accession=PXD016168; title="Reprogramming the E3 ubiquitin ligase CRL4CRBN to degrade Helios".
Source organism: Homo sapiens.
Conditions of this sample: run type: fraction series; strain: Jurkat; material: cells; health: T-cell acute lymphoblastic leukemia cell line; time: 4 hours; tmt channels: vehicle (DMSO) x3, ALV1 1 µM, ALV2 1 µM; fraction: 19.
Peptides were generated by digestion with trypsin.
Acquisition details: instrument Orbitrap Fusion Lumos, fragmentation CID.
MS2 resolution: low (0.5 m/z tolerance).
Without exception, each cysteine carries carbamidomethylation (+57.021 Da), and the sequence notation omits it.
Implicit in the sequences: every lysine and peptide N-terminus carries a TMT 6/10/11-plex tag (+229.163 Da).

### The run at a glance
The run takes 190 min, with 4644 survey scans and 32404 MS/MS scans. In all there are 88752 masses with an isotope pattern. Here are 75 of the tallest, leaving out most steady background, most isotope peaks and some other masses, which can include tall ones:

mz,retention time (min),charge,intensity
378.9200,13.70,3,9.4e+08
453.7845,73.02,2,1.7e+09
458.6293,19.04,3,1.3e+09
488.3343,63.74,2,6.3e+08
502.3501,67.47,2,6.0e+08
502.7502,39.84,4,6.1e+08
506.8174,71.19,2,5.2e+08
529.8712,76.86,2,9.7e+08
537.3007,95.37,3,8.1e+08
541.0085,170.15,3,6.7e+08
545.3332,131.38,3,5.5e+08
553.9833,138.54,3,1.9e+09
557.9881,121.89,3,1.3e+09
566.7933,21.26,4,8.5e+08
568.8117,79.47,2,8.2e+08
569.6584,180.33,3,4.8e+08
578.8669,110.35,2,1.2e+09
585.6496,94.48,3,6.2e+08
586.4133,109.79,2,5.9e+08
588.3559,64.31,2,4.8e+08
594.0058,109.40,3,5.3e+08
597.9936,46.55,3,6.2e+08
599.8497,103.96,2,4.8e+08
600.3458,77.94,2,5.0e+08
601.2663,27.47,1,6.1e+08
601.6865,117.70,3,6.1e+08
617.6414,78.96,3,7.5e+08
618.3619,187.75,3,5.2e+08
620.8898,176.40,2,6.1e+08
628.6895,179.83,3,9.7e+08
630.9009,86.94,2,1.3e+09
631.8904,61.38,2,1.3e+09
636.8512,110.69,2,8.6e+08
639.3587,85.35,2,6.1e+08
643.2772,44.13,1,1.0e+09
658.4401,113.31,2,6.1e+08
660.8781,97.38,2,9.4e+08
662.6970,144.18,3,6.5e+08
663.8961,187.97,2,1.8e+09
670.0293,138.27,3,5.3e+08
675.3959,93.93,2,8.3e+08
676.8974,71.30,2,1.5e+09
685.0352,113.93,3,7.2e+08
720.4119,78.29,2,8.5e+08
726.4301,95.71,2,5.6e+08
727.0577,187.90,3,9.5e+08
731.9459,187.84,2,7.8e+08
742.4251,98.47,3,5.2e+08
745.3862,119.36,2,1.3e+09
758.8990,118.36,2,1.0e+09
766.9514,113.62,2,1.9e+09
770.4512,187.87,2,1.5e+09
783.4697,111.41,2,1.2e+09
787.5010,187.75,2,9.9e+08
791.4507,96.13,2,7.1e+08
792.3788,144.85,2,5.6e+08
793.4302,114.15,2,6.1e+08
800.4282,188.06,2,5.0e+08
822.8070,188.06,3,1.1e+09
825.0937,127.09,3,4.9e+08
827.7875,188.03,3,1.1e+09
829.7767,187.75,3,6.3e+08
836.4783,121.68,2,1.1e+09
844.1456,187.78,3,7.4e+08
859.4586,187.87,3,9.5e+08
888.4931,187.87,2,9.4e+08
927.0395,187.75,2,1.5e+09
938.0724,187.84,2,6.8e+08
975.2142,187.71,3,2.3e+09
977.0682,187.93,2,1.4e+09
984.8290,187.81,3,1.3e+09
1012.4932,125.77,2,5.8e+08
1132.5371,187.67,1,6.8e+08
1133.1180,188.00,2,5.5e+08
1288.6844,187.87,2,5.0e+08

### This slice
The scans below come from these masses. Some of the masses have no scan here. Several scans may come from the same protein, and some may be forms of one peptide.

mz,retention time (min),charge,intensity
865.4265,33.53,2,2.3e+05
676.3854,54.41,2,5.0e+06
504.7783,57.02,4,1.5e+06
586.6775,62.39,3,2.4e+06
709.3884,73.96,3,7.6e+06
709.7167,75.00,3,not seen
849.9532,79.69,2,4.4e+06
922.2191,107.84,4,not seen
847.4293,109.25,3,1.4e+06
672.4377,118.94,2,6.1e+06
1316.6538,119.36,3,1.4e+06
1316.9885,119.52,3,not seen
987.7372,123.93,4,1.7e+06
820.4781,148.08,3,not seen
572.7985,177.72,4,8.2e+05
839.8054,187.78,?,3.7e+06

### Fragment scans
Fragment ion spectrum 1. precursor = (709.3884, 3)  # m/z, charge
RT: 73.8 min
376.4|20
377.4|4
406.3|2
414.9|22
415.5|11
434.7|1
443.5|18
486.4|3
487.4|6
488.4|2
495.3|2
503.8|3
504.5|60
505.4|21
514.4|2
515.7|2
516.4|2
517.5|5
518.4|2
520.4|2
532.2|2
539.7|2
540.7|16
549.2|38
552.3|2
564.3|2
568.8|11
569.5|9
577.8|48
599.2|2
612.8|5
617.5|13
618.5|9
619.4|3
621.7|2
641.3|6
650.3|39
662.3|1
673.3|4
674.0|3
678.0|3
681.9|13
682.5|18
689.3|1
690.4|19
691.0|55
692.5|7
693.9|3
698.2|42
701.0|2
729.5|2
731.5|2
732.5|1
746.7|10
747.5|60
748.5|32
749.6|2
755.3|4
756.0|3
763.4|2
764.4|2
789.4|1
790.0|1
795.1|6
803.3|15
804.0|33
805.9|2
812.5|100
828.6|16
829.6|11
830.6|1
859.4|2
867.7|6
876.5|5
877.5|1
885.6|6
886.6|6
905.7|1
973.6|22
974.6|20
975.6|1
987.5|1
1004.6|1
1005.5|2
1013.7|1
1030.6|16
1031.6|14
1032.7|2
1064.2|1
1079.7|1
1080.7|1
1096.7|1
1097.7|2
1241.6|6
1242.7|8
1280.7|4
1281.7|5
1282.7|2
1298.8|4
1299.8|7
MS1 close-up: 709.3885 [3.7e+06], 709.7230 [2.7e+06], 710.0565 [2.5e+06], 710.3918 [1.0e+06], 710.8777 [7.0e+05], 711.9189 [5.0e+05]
Matched peaks: 747.5 -> b5, 504.5 -> y2, 577.8 -> y9++, 698.2 -> b12++, 650.3 -> b11++, 549.2 -> y8++, 748.5 -> b5 iso1, 973.6 -> b7, 414.9 -> y5++, 505.4 -> y2 iso1, 376.4 -> y1, 690.4 -> y11++, 443.5 -> y6++, 1030.6 -> b8, 828.6 -> y5, 617.5 -> y3, 746.7 -> b13-H2O++ or y12-NH3++, 885.6 -> y6, 1241.6 -> b10, 1281.7 -> b11-NH3, 517.5 -> b3, 1298.8 -> b11, 1280.7 -> b11-H2O, 377.4 -> y1 iso1, 486.4 -> y2-H2O, 731.5 -> y4, 518.4 -> b3 iso1
Proposed peptides:
  SSITEPEGPNGPNIQK [near certain]
From: Apoptosis-stimulating of p53 protein 2 (TP53BP2, Q13625)

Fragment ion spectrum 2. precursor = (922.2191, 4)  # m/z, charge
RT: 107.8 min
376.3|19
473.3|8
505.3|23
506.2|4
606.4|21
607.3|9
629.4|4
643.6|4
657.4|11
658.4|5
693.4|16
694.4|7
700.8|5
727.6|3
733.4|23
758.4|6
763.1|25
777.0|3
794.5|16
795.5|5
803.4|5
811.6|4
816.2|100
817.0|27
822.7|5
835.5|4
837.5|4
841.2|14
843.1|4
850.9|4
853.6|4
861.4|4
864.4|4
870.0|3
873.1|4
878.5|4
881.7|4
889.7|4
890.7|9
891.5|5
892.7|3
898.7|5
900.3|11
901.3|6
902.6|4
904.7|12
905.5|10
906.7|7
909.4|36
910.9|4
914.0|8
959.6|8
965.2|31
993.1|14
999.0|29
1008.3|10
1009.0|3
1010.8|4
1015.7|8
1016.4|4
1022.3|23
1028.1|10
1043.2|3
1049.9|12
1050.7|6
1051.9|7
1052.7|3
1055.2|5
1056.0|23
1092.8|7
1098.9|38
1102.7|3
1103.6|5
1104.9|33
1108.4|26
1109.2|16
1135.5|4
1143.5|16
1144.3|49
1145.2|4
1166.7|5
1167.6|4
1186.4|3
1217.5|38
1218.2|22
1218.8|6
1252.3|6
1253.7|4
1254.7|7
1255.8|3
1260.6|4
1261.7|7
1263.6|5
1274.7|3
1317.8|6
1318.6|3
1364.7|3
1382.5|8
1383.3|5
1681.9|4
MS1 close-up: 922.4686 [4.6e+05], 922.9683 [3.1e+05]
Matched peaks: 816.2 -> b12++, 1217.5 -> b20++, 999.0 -> b16-H2O++, 1108.4 -> b18++, 505.3 -> y2, 606.4 -> y3, 376.3 -> y1, 693.4 -> y4, 1143.5 -> b19++, 794.5 -> y5, 900.3 -> b14++, 1008.3 -> b16++, 607.3 -> y3 iso1, 959.6 -> a8, 694.4 -> y4 iso1, 1317.8 -> b22++, 1166.7 -> y8, 795.5 -> y5 iso1, 1253.7 -> y9, 506.2 -> y2 iso1, 629.4 -> b4, 1167.6 -> y8 iso1, 1052.7 -> y7
Proposed peptides:
  CAPAASSLDGNKPAESSLAFSNEETSTEK [near certain]
From: A-kinase anchor protein 13 (AKAP13, Q12802)

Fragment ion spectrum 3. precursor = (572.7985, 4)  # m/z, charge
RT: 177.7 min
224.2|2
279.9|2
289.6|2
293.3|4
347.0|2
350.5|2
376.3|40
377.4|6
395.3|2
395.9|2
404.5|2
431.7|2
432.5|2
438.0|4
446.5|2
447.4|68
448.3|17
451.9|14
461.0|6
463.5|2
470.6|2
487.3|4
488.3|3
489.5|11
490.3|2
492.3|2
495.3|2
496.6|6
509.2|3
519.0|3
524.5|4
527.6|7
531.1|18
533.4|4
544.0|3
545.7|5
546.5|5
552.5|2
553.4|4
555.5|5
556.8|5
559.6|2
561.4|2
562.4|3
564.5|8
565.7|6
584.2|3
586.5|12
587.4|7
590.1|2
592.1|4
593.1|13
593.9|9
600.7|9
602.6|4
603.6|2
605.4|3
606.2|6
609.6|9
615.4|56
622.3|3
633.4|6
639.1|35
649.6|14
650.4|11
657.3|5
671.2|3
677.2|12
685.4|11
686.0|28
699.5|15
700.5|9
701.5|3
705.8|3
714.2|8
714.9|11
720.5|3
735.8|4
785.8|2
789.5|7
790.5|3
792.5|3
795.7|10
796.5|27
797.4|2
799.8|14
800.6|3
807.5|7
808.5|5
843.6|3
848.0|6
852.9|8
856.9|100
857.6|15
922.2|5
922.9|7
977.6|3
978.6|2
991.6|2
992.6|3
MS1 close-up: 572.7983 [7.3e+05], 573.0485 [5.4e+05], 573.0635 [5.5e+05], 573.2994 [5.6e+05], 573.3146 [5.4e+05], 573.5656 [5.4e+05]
Matched peaks: 699.5 -> b4, 649.6 -> y10++, 593.1 -> y9++, 586.5 -> b3, 677.2 -> y5-H2O, 795.7 -> y12++, 700.5 -> b4 iso1, 714.2 -> y11++, 487.3 -> b2
Proposed peptides:
  QEVIYELMQTEFHHVR [toss-up]
From: A-kinase anchor protein 13 (AKAP13, Q12802), if the peptide is right

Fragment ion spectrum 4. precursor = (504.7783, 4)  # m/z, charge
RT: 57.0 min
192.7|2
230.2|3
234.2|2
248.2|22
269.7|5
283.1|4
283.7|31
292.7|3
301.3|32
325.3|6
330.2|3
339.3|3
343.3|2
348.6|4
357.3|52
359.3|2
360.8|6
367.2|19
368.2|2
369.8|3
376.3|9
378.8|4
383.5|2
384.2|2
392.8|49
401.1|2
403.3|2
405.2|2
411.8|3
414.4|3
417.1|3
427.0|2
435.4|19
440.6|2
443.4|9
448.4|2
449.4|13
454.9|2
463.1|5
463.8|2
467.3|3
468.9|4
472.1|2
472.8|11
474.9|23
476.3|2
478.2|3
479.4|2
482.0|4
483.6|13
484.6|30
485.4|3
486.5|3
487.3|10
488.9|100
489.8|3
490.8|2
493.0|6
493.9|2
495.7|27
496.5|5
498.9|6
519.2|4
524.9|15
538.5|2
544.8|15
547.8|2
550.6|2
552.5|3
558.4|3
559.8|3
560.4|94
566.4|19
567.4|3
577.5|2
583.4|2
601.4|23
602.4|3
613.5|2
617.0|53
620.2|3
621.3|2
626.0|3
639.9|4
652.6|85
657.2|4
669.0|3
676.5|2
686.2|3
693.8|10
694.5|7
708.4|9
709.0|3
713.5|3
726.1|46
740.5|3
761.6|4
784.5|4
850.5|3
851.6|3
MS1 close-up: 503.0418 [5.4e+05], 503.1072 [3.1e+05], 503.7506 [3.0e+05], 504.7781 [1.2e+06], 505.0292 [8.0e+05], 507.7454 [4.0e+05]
Matched peaks: 560.4 -> y7++, 652.6 -> y9++, 617.0 -> y8++, 357.3 -> b4++, 392.8 -> b5++, 726.1 -> y10++, 301.3 -> y3++, 283.7 -> b3++, 484.6 -> y10+++ or b7++, 601.4 -> y3, 248.2 -> b2++, 566.4 -> b3 or b8++, 435.4 -> y9+++, 367.2 -> b1, 524.9 -> y6++, 449.4 -> b6++, 472.8 -> b10+++, 487.3 -> y2-NH3, 708.4 -> b10++, 376.3 -> y1, 443.4 -> y5++, 784.5 -> b5, 713.5 -> b4, 602.4 -> y3 iso1, 368.2 -> b1 iso1
Proposed peptides:
  HQAM(ox)AIAYFHPQK [near certain]
From: tRNA (uracil-5-)-methyltransferase homolog A (TRMT2A, Q8IZ69)

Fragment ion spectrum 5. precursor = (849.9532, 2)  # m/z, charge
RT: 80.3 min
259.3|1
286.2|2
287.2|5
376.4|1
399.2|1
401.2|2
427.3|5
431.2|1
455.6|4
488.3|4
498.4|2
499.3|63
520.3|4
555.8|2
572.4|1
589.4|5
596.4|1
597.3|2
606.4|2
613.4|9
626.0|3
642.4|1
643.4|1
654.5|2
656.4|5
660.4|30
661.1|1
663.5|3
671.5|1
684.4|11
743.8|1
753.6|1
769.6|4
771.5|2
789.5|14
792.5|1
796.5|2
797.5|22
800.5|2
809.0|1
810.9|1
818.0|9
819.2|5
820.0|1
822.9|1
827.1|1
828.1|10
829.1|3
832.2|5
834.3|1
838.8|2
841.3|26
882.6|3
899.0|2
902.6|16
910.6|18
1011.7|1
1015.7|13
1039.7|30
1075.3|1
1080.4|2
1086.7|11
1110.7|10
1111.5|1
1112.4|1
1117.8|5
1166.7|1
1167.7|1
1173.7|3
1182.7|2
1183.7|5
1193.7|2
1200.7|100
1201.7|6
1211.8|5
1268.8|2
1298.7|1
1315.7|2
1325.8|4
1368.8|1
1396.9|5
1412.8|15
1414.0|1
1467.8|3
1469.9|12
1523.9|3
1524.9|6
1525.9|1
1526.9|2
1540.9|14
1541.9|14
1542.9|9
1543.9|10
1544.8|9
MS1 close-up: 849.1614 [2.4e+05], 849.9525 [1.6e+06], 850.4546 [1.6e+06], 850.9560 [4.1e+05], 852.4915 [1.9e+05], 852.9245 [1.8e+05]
Matched peaks: 1200.7 -> y13, 499.3 -> b3, 660.4 -> y8, 1039.7 -> b8, 841.3 -> prec-H2O++, 797.5 -> b6, 910.6 -> b7, 902.6 -> y10, 1412.8 -> y15, 789.5 -> y9, 1015.7 -> y11, 1086.7 -> y12, 684.4 -> b5, 1110.7 -> b9, 613.4 -> b4, 1524.9 -> b15, 1201.7 -> y13 iso1, 656.4 -> a5, 1211.8 -> b10, 589.4 -> y7, 287.2 -> b1, 1396.9 -> b13, 769.6 -> a6, 488.3 -> y6, 1325.8 -> b12, 1467.8 -> b14, 882.6 -> a7, 1268.8 -> b11, 1414.0 -> y15 iso1, 1525.9 -> b15 iso1
Proposed peptides:
  GPDNALLEATGGAAGR [near certain]
From: BTB/POZ domain-containing adapter for CUL3-mediated RhoA degradation protein 3 (KCTD10, Q9H3F6)

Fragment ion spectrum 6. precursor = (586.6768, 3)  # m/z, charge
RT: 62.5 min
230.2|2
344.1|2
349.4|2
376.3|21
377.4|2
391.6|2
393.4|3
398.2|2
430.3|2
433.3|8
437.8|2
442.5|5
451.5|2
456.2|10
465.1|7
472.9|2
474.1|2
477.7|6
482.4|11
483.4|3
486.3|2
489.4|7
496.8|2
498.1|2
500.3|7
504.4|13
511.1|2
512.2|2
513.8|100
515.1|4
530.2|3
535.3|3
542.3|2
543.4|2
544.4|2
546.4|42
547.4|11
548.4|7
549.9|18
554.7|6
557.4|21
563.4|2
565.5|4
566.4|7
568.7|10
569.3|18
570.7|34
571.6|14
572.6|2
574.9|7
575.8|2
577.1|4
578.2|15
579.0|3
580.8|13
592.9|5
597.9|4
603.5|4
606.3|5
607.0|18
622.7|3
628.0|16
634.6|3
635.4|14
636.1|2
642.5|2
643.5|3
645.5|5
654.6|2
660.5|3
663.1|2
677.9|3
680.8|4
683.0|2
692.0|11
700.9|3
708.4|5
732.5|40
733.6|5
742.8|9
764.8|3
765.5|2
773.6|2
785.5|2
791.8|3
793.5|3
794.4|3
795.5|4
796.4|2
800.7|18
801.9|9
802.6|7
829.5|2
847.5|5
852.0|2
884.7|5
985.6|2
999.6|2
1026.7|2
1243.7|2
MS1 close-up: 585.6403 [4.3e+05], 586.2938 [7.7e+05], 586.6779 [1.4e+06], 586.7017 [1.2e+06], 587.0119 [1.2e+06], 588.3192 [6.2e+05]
Matched peaks: 513.8 -> b7++, 546.4 -> y3, 732.5 -> y5, 557.4 -> b8++, 376.3 -> y1, 607.0 -> b9++, 635.4 -> b10++, 580.8 -> prec-H2O+++, 692.0 -> b11++, 547.4 -> y3 iso1, 456.2 -> b6++, 489.4 -> y2, 847.5 -> y6, 645.5 -> y4, 733.6 -> y5 iso1, 1026.7 -> b7, 377.4 -> y1 iso1, 1243.7 -> y10
Proposed peptides:
  REPLGEDSVGLK [near certain]
From: Neurogenic locus notch homolog protein 1 (NOTCH1, P46531)

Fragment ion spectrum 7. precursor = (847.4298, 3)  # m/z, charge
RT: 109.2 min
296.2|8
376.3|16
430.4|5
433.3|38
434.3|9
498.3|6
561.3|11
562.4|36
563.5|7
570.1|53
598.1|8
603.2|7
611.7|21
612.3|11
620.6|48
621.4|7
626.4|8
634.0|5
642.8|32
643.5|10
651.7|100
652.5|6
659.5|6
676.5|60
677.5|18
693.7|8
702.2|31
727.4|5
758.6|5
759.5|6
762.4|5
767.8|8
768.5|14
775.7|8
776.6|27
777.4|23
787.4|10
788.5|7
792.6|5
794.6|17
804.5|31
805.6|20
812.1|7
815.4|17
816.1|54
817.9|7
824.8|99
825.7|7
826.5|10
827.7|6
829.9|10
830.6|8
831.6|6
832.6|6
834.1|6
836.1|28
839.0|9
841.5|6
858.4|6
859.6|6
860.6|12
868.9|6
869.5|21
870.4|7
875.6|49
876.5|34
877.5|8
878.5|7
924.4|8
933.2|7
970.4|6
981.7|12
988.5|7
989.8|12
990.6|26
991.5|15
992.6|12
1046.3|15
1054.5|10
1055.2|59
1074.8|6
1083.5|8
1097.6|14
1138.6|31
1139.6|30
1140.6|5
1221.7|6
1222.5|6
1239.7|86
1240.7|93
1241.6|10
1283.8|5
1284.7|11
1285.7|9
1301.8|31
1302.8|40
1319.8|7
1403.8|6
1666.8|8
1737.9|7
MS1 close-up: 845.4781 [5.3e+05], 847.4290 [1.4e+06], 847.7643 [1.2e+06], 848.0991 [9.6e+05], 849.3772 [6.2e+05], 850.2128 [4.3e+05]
Matched peaks: 651.7 -> y10++, 824.8 -> b13-H2O++, 1239.7 -> b9, 676.5 -> y4, 570.1 -> b8++, 875.6 -> y6, 620.6 -> b9++, 433.3 -> y2, 562.4 -> y3, 876.5 -> y6 iso1, 1301.8 -> y10, 804.5 -> y5, 1138.6 -> b8, 702.2 -> y11++, 611.7 -> b9-H2O++, 805.6 -> y5 iso1, 677.5 -> y4 iso1, 376.3 -> y1, 561.3 -> b3, 1284.7 -> y10-NH3, 787.4 -> y5-NH3, 1054.5 -> b17++, 1285.7 -> y10-NH3 iso1, 434.3 -> y2 iso1, 775.7 -> y12++, 603.2 -> y9++, 563.5 -> y3 iso1, 933.2 -> b15++, 988.5 -> y7, 868.9 -> b14++, 659.5 -> y4-NH3, 1221.7 -> b9-H2O, 832.6 -> y13++, 858.4 -> y6-NH3, 430.4 -> b2, 1283.8 -> y10-H2O
Proposed peptides:
  AEMSQTNFTPDTLAQNEGK [near certain]
From: Zinc finger protein 507 (ZNF507, Q8TCN5)

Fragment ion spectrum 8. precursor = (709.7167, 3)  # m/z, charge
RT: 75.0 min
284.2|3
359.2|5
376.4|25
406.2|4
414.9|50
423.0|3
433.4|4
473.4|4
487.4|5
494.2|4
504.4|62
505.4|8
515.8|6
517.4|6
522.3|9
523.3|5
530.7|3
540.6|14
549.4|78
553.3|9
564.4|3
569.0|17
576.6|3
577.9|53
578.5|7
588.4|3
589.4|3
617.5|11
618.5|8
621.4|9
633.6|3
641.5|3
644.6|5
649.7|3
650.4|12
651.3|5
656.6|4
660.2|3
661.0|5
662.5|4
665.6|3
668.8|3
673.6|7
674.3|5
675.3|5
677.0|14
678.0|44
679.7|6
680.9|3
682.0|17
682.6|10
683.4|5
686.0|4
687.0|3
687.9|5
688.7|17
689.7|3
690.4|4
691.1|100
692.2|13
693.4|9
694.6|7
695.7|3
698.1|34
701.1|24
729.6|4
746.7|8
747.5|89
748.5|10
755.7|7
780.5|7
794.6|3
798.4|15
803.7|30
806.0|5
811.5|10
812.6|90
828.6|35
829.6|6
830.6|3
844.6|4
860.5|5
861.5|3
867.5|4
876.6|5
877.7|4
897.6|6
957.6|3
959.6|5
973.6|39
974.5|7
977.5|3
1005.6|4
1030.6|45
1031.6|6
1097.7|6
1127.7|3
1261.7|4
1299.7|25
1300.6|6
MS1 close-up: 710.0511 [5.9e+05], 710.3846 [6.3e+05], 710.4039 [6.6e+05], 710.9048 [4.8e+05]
Relative to scan 1, the neutral mass is about 0.98 Da heavier. Recurring here: that scan's b11++, y1, y2, y3, y5, y5++, y8++ and y9++.
Matched peaks: 691.1 -> y11++, 812.6 -> b14++, 747.5 -> b5, 549.4 -> y8++, 504.4 -> y2, 577.9 -> y9++, 414.9 -> y5++, 1030.6 -> b8, 973.6 -> b7, 828.6 -> y5, 803.7 -> b14-H2O++, 1299.7 -> b11, 376.4 -> y1, 682.0 -> y11-H2O++, 650.4 -> b11++, 617.5 -> y3, 748.5 -> b5 iso1, 811.5 -> y5-NH3, 505.4 -> y2 iso1, 974.5 -> b7 iso1, 1031.6 -> b8 iso1, 1300.6 -> b11 iso1, 517.4 -> b3, 829.6 -> y5 iso1, 1097.7 -> y8, 806.0 -> y13++, 876.6 -> b15++, 844.6 -> b6, 564.4 -> b9++, 1127.7 -> b9
Proposed peptides:
  SSITEPEGPN(deam)GPNIQK [near certain]
From: Apoptosis-stimulating of p53 protein 2 (TP53BP2, Q13625)

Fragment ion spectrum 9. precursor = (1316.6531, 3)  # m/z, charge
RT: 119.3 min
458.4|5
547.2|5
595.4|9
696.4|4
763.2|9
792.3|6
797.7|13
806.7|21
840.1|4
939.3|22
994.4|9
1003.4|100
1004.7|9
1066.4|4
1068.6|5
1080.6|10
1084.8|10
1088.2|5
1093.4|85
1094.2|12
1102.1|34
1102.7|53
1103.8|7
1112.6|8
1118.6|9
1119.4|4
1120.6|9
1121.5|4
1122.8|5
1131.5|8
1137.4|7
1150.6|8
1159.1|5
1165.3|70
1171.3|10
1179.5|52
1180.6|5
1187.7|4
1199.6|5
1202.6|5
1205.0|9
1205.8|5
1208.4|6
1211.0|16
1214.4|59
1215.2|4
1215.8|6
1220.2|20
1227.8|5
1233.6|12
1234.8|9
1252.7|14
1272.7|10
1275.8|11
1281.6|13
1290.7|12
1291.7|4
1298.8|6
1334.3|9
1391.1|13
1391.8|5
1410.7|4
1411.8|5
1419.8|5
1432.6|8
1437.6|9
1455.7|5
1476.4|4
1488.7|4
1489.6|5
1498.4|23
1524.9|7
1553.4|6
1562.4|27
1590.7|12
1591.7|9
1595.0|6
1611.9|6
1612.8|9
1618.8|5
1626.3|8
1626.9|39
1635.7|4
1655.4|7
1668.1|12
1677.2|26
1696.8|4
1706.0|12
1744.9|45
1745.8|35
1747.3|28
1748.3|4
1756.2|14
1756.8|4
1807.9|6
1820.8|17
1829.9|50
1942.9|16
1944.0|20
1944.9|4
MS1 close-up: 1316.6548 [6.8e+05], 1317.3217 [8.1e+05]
Matched peaks: 1003.4 -> b18++, 1102.7 -> b20++, 1179.5 -> b22++, 1829.9 -> b34++, 1744.9 -> y17, 1626.9 -> b30++, 1562.4 -> b29++ or y32-H2O++, 1677.2 -> y34++ or b31++, 1498.4 -> b28++, 1944.0 -> y19 iso1, 1942.9 -> y19, 1252.7 -> b35+++, 1756.2 -> b33++, 1281.6 -> y12, 1391.1 -> b26++, 1590.7 -> y15, 1706.0 -> b32++, 1334.3 -> b25++, 1004.7 -> b8-H2O, 595.4 -> b3 or y6, 1612.8 -> b14, 1591.7 -> y15 iso1, 1432.6 -> b27-H2O++, 1150.6 -> y11-NH3, 1553.4 -> b29-H2O++, 1595.0 -> b14-H2O, 458.4 -> b2, 1066.4 -> y10, 696.4 -> y7
Proposed peptides:
  VEHPN(deam)GTGVLGPHSPPAQPTPGPPDNTLQETGTFPSS [very likely]
From: tRNA (uracil-5-)-methyltransferase homolog A (TRMT2A, Q8IZ69)

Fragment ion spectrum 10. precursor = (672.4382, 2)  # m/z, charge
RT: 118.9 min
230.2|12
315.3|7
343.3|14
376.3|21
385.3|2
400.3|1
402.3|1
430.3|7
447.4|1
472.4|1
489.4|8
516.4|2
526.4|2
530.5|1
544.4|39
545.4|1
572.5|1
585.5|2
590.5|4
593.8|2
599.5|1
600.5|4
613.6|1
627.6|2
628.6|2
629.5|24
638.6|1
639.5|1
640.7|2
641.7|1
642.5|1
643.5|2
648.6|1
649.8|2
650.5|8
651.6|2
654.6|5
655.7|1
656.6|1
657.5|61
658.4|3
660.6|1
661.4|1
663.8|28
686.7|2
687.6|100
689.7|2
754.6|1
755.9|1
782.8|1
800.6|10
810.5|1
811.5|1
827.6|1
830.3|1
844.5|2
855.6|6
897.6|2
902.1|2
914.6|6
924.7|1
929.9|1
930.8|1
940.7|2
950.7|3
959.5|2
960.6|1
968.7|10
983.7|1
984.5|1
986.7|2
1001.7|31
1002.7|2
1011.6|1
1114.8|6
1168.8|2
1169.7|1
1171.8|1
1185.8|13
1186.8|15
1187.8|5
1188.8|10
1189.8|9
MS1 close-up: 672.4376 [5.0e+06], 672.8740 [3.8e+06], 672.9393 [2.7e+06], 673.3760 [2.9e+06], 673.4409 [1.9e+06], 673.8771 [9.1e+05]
Matched peaks: 687.6 -> y4, 657.5 -> b4, 544.4 -> b3, 1001.7 -> y7, 663.8 -> prec-H2O++, 629.5 -> a4, 376.3 -> y1, 343.3 -> b1, 800.6 -> y5, 968.7 -> b7, 489.4 -> y2, 315.3 -> a1, 430.3 -> b2, 914.6 -> y6, 855.6 -> b6, 590.5 -> y3, 658.4 -> b4 iso1, 950.7 -> b7-H2O, 940.7 -> a7, 1002.7 -> y7 iso1, 516.4 -> a3, 526.4 -> b3-H2O, 545.4 -> b3 iso1
Proposed peptides:
  LSNIPTIK [near certain]
From: Glutathione S-transferase A4 (GSTA4, O15217)

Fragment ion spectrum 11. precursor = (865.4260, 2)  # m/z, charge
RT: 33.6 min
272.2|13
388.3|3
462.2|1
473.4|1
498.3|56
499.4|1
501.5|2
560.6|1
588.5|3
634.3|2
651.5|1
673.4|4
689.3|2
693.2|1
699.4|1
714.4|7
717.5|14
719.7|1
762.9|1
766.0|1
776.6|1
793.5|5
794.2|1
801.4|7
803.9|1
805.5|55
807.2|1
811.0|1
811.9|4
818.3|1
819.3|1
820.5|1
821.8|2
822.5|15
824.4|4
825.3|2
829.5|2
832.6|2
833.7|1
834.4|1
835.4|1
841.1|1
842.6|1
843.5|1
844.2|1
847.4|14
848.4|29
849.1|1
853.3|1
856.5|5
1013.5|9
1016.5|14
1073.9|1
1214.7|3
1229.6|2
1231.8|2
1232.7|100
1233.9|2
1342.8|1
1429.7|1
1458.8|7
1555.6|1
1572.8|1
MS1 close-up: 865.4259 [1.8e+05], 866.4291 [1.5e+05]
Matched peaks: 1232.7 -> b10, 498.3 -> y4, 717.5 -> b5, 1016.5 -> b8, 272.2 -> y2, 1013.5 -> y9, 714.4 -> y6, 1458.8 -> b12, 856.5 -> prec-H2O++, 1214.7 -> b10-H2O, 388.3 -> b2, 588.5 -> b4, 689.3 -> a5, 501.5 -> b3, 829.5 -> y7, 499.4 -> y4 iso1
Proposed peptides:
  ASISEPSDTDPEPR [near certain]
From: Serine/threonine-protein kinase 11-interacting protein (STK11IP, Q8N1F8)

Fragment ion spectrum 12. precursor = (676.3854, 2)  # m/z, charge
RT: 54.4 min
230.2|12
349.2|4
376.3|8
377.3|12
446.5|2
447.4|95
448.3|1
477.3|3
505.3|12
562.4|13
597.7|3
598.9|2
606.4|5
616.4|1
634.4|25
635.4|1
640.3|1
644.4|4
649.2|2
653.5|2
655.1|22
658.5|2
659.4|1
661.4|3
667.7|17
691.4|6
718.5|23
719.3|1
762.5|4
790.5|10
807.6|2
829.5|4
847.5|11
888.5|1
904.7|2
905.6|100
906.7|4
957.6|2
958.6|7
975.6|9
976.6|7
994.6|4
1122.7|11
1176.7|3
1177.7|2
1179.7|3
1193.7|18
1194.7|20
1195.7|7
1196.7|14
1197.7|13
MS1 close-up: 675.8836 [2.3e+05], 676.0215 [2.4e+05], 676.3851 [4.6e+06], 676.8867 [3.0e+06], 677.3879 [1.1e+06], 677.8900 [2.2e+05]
Matched peaks: 905.6 -> b6, 447.4 -> y2, 634.4 -> b3, 718.5 -> y5, 667.7 -> prec-H2O++, 562.4 -> y3, 505.3 -> b2, 377.3 -> b1, 847.5 -> y6, 790.5 -> b5, 975.6 -> y7, 376.3 -> y1, 976.6 -> b7, 691.4 -> b4, 606.4 -> a3, 349.2 -> a1, 644.4 -> y4-NH3, 762.5 -> a5, 906.7 -> b6 iso1, 829.5 -> y6-H2O, 661.4 -> y4, 477.3 -> a2, 957.6 -> y7-H2O, 635.4 -> b3 iso1, 719.3 -> y5 iso1, 888.5 -> b6-NH3, 448.3 -> y2 iso1
Proposed peptides:
  FQEGVDAK [near certain]
From: Junctophilin-1 (JPH1, Q9HDC5)

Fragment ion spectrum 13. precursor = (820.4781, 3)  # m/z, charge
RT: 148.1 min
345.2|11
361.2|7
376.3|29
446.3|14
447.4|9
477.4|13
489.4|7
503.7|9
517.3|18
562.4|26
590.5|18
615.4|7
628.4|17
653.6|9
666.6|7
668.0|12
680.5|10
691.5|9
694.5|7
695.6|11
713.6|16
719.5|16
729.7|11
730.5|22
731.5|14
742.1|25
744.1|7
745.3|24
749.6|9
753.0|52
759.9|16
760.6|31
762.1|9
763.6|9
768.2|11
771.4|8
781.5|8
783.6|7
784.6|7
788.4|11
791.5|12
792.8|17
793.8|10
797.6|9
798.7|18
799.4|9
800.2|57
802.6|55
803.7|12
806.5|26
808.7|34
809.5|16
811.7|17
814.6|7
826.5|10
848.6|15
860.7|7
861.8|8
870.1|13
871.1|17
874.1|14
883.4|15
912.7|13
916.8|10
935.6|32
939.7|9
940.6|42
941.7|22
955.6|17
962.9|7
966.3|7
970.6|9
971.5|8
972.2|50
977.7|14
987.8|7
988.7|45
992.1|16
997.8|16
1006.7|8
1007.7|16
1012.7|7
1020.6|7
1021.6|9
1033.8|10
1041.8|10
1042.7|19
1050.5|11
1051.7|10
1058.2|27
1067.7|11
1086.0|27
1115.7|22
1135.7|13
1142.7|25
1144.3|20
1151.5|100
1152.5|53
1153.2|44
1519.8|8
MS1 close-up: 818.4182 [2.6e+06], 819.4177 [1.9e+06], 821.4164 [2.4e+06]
Matched peaks: 753.0 -> y9++, 972.2 -> y13++, 935.6 -> b13++, 376.3 -> y1, 1058.2 -> y15++, 806.5 -> b11++, 742.1 -> b10++, 1042.7 -> b15++, 517.3 -> b3, 590.5 -> y3, 955.6 -> b7, 871.1 -> b12++, 719.5 -> y4, 1007.7 -> y14++, 713.6 -> b5, 992.1 -> b14++, 848.6 -> y5, 874.1 -> y11++, 977.7 -> y6, 446.3 -> b2, 477.4 -> y2, 668.0 -> y7++, 345.2 -> b1, 826.5 -> b6, 797.6 -> b11-H2O++, 1012.7 -> b8, 744.1 -> y9-H2O++, 814.6 -> prec-H2O+++
Proposed peptides:
  DTAPVLEGLKEEEITK [near certain]
From: Mitochondrial proton/calcium exchanger protein (LETM1, O95202)

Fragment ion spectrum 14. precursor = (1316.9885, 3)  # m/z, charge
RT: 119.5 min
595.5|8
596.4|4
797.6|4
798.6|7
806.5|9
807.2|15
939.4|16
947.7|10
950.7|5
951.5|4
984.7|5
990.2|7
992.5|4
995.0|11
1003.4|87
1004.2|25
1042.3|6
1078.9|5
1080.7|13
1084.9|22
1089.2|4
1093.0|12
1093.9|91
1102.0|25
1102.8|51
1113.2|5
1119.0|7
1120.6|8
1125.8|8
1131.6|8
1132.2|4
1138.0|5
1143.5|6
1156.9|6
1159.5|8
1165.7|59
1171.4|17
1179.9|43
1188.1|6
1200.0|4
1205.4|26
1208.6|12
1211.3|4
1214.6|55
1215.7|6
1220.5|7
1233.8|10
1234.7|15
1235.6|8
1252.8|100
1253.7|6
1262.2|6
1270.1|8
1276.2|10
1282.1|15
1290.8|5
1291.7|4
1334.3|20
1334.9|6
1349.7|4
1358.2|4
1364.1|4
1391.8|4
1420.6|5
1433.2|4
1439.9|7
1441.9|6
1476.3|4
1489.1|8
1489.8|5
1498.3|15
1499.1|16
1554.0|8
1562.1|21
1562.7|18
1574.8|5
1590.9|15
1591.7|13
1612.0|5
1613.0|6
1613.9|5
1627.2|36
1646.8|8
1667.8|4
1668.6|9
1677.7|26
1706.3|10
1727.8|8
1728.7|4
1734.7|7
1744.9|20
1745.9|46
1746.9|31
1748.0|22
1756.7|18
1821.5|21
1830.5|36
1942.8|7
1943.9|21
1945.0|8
Matched peaks: 1252.8 -> b35+++, 1003.4 -> b18++, 1102.8 -> b20++, 1745.9 -> y35++, 1179.9 -> b22++, 1627.2 -> b30++, 1677.7 -> b31++ or y34++, 1084.9 -> b30+++, 1744.9 -> y17, 1334.3 -> b25++, 1756.7 -> b33++, 1171.4 -> b33+++ or b22-NH3++, 939.4 -> b17++, 1234.7 -> b10, 1498.3 -> b28++, 1590.9 -> y15, 1591.7 -> y15 iso1, 995.0 -> b18-NH3++ or b18-H2O++, 595.5 -> b3 or y6, 1235.6 -> b10 iso1, 1727.8 -> y17-NH3, 1942.8 -> y19, 1441.9 -> b27++, 1613.0 -> b14, 1613.9 -> b14 iso1, 1728.7 -> y17-NH3 iso1
Proposed peptides:
  VEHPN(deam)GTGVLGPHSPPAQPTPGPPDNTLQETGTFPSS with an M+1 precursor [likely]
  VEHPNGTGVLGPHSPPAQPTPGPPDN(deam)TLQETGTFPSS with an M+1 precursor [long shot]
From: tRNA (uracil-5-)-methyltransferase homolog A (TRMT2A, Q8IZ69), if the peptide is right

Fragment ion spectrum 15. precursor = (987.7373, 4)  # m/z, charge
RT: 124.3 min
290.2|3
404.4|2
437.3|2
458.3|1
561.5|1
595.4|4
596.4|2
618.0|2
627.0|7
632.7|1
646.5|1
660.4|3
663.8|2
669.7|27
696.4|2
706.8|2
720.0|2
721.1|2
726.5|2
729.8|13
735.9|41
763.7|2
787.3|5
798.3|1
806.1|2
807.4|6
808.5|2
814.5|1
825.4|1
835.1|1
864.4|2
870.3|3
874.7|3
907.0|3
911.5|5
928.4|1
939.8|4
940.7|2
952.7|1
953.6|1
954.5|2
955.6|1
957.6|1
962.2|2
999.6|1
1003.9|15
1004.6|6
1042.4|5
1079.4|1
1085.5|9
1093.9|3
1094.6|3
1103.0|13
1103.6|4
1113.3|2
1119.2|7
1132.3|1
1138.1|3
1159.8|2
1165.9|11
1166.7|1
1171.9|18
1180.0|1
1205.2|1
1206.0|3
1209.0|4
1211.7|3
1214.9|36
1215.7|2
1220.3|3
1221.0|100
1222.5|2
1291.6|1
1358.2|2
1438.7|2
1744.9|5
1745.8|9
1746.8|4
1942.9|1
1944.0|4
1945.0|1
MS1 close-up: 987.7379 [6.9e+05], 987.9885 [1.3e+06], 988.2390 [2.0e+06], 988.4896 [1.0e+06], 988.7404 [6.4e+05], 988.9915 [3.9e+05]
Matched peaks: 669.7 -> b18+++, 1003.9 -> b18++, 729.8 -> b20-H2O+++ or b20-NH3+++, 1103.0 -> b20++, 1745.8 -> y35++, 1004.6 -> b8-H2O, 1744.9 -> y17, 1103.6 -> b9-H2O, 939.8 -> b17++, 290.2 -> y3, 864.4 -> b6, 404.4 -> b5++, 1159.8 -> y23-H2O++
Proposed peptides:
  VEHPN(deam)GTGVLGPHSPPAQPTPGPPDNTLQETGTFPSS [likely]
From: tRNA (uracil-5-)-methyltransferase homolog A (TRMT2A, Q8IZ69), if the peptide is right

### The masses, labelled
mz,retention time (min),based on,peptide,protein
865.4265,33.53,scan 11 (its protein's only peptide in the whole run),ASISEPSDTDPEPR,STK11IP (rests on one peptide)
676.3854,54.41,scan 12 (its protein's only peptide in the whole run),FQEGVDAK,JPH1 (rests on one peptide)
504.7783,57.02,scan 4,HQAM(ox)AIAYFHPQK,TRMT2A
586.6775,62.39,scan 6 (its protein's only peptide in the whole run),REPLGEDSVGLK,NOTCH1 (rests on one peptide)
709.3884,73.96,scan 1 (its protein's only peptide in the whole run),SSITEPEGPNGPNIQK,TP53BP2 (rests on one peptide)
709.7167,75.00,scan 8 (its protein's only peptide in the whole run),SSITEPEGPN(deam)GPNIQK,TP53BP2 (rests on one peptide)
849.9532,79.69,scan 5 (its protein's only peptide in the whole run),GPDNALLEATGGAAGR,KCTD10 (rests on one peptide)
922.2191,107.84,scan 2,CAPAASSLDGNKPAESSLAFSNEETSTEK,AKAP13
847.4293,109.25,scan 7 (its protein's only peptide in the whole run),AEMSQTNFTPDTLAQNEGK,ZNF507 (rests on one peptide)
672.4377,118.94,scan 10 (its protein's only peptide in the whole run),LSNIPTIK,GSTA4 (rests on one peptide)
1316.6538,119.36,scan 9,VEHPN(deam)GTGVLGPHSPPAQPTPGPPDNTLQETGTFPSS,TRMT2A
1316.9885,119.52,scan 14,VEHPN(deam)GTGVLGPHSPPAQPTPGPPDNTLQETGTFPSS with an M+1 precursor (uncertain),"TRMT2A, if the peptide is right"
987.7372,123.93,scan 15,VEHPN(deam)GTGVLGPHSPPAQPTPGPPDNTLQETGTFPSS (uncertain),"TRMT2A, if the peptide is right"
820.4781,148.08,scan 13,DTAPVLEGLKEEEITK,LETM1
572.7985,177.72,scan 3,QEVIYELMQTEFHHVR (uncertain),"AKAP13, if the peptide is right"
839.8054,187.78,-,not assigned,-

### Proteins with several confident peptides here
- Scans 4 and 9: 2 peptides of tRNA (uracil-5-)-methyltransferase homolog A (TRMT2A, Q8IZ69). These scans cover residues 324-336 and 589-625 of its 625 residues. Scans 14 and 15 may belong here too.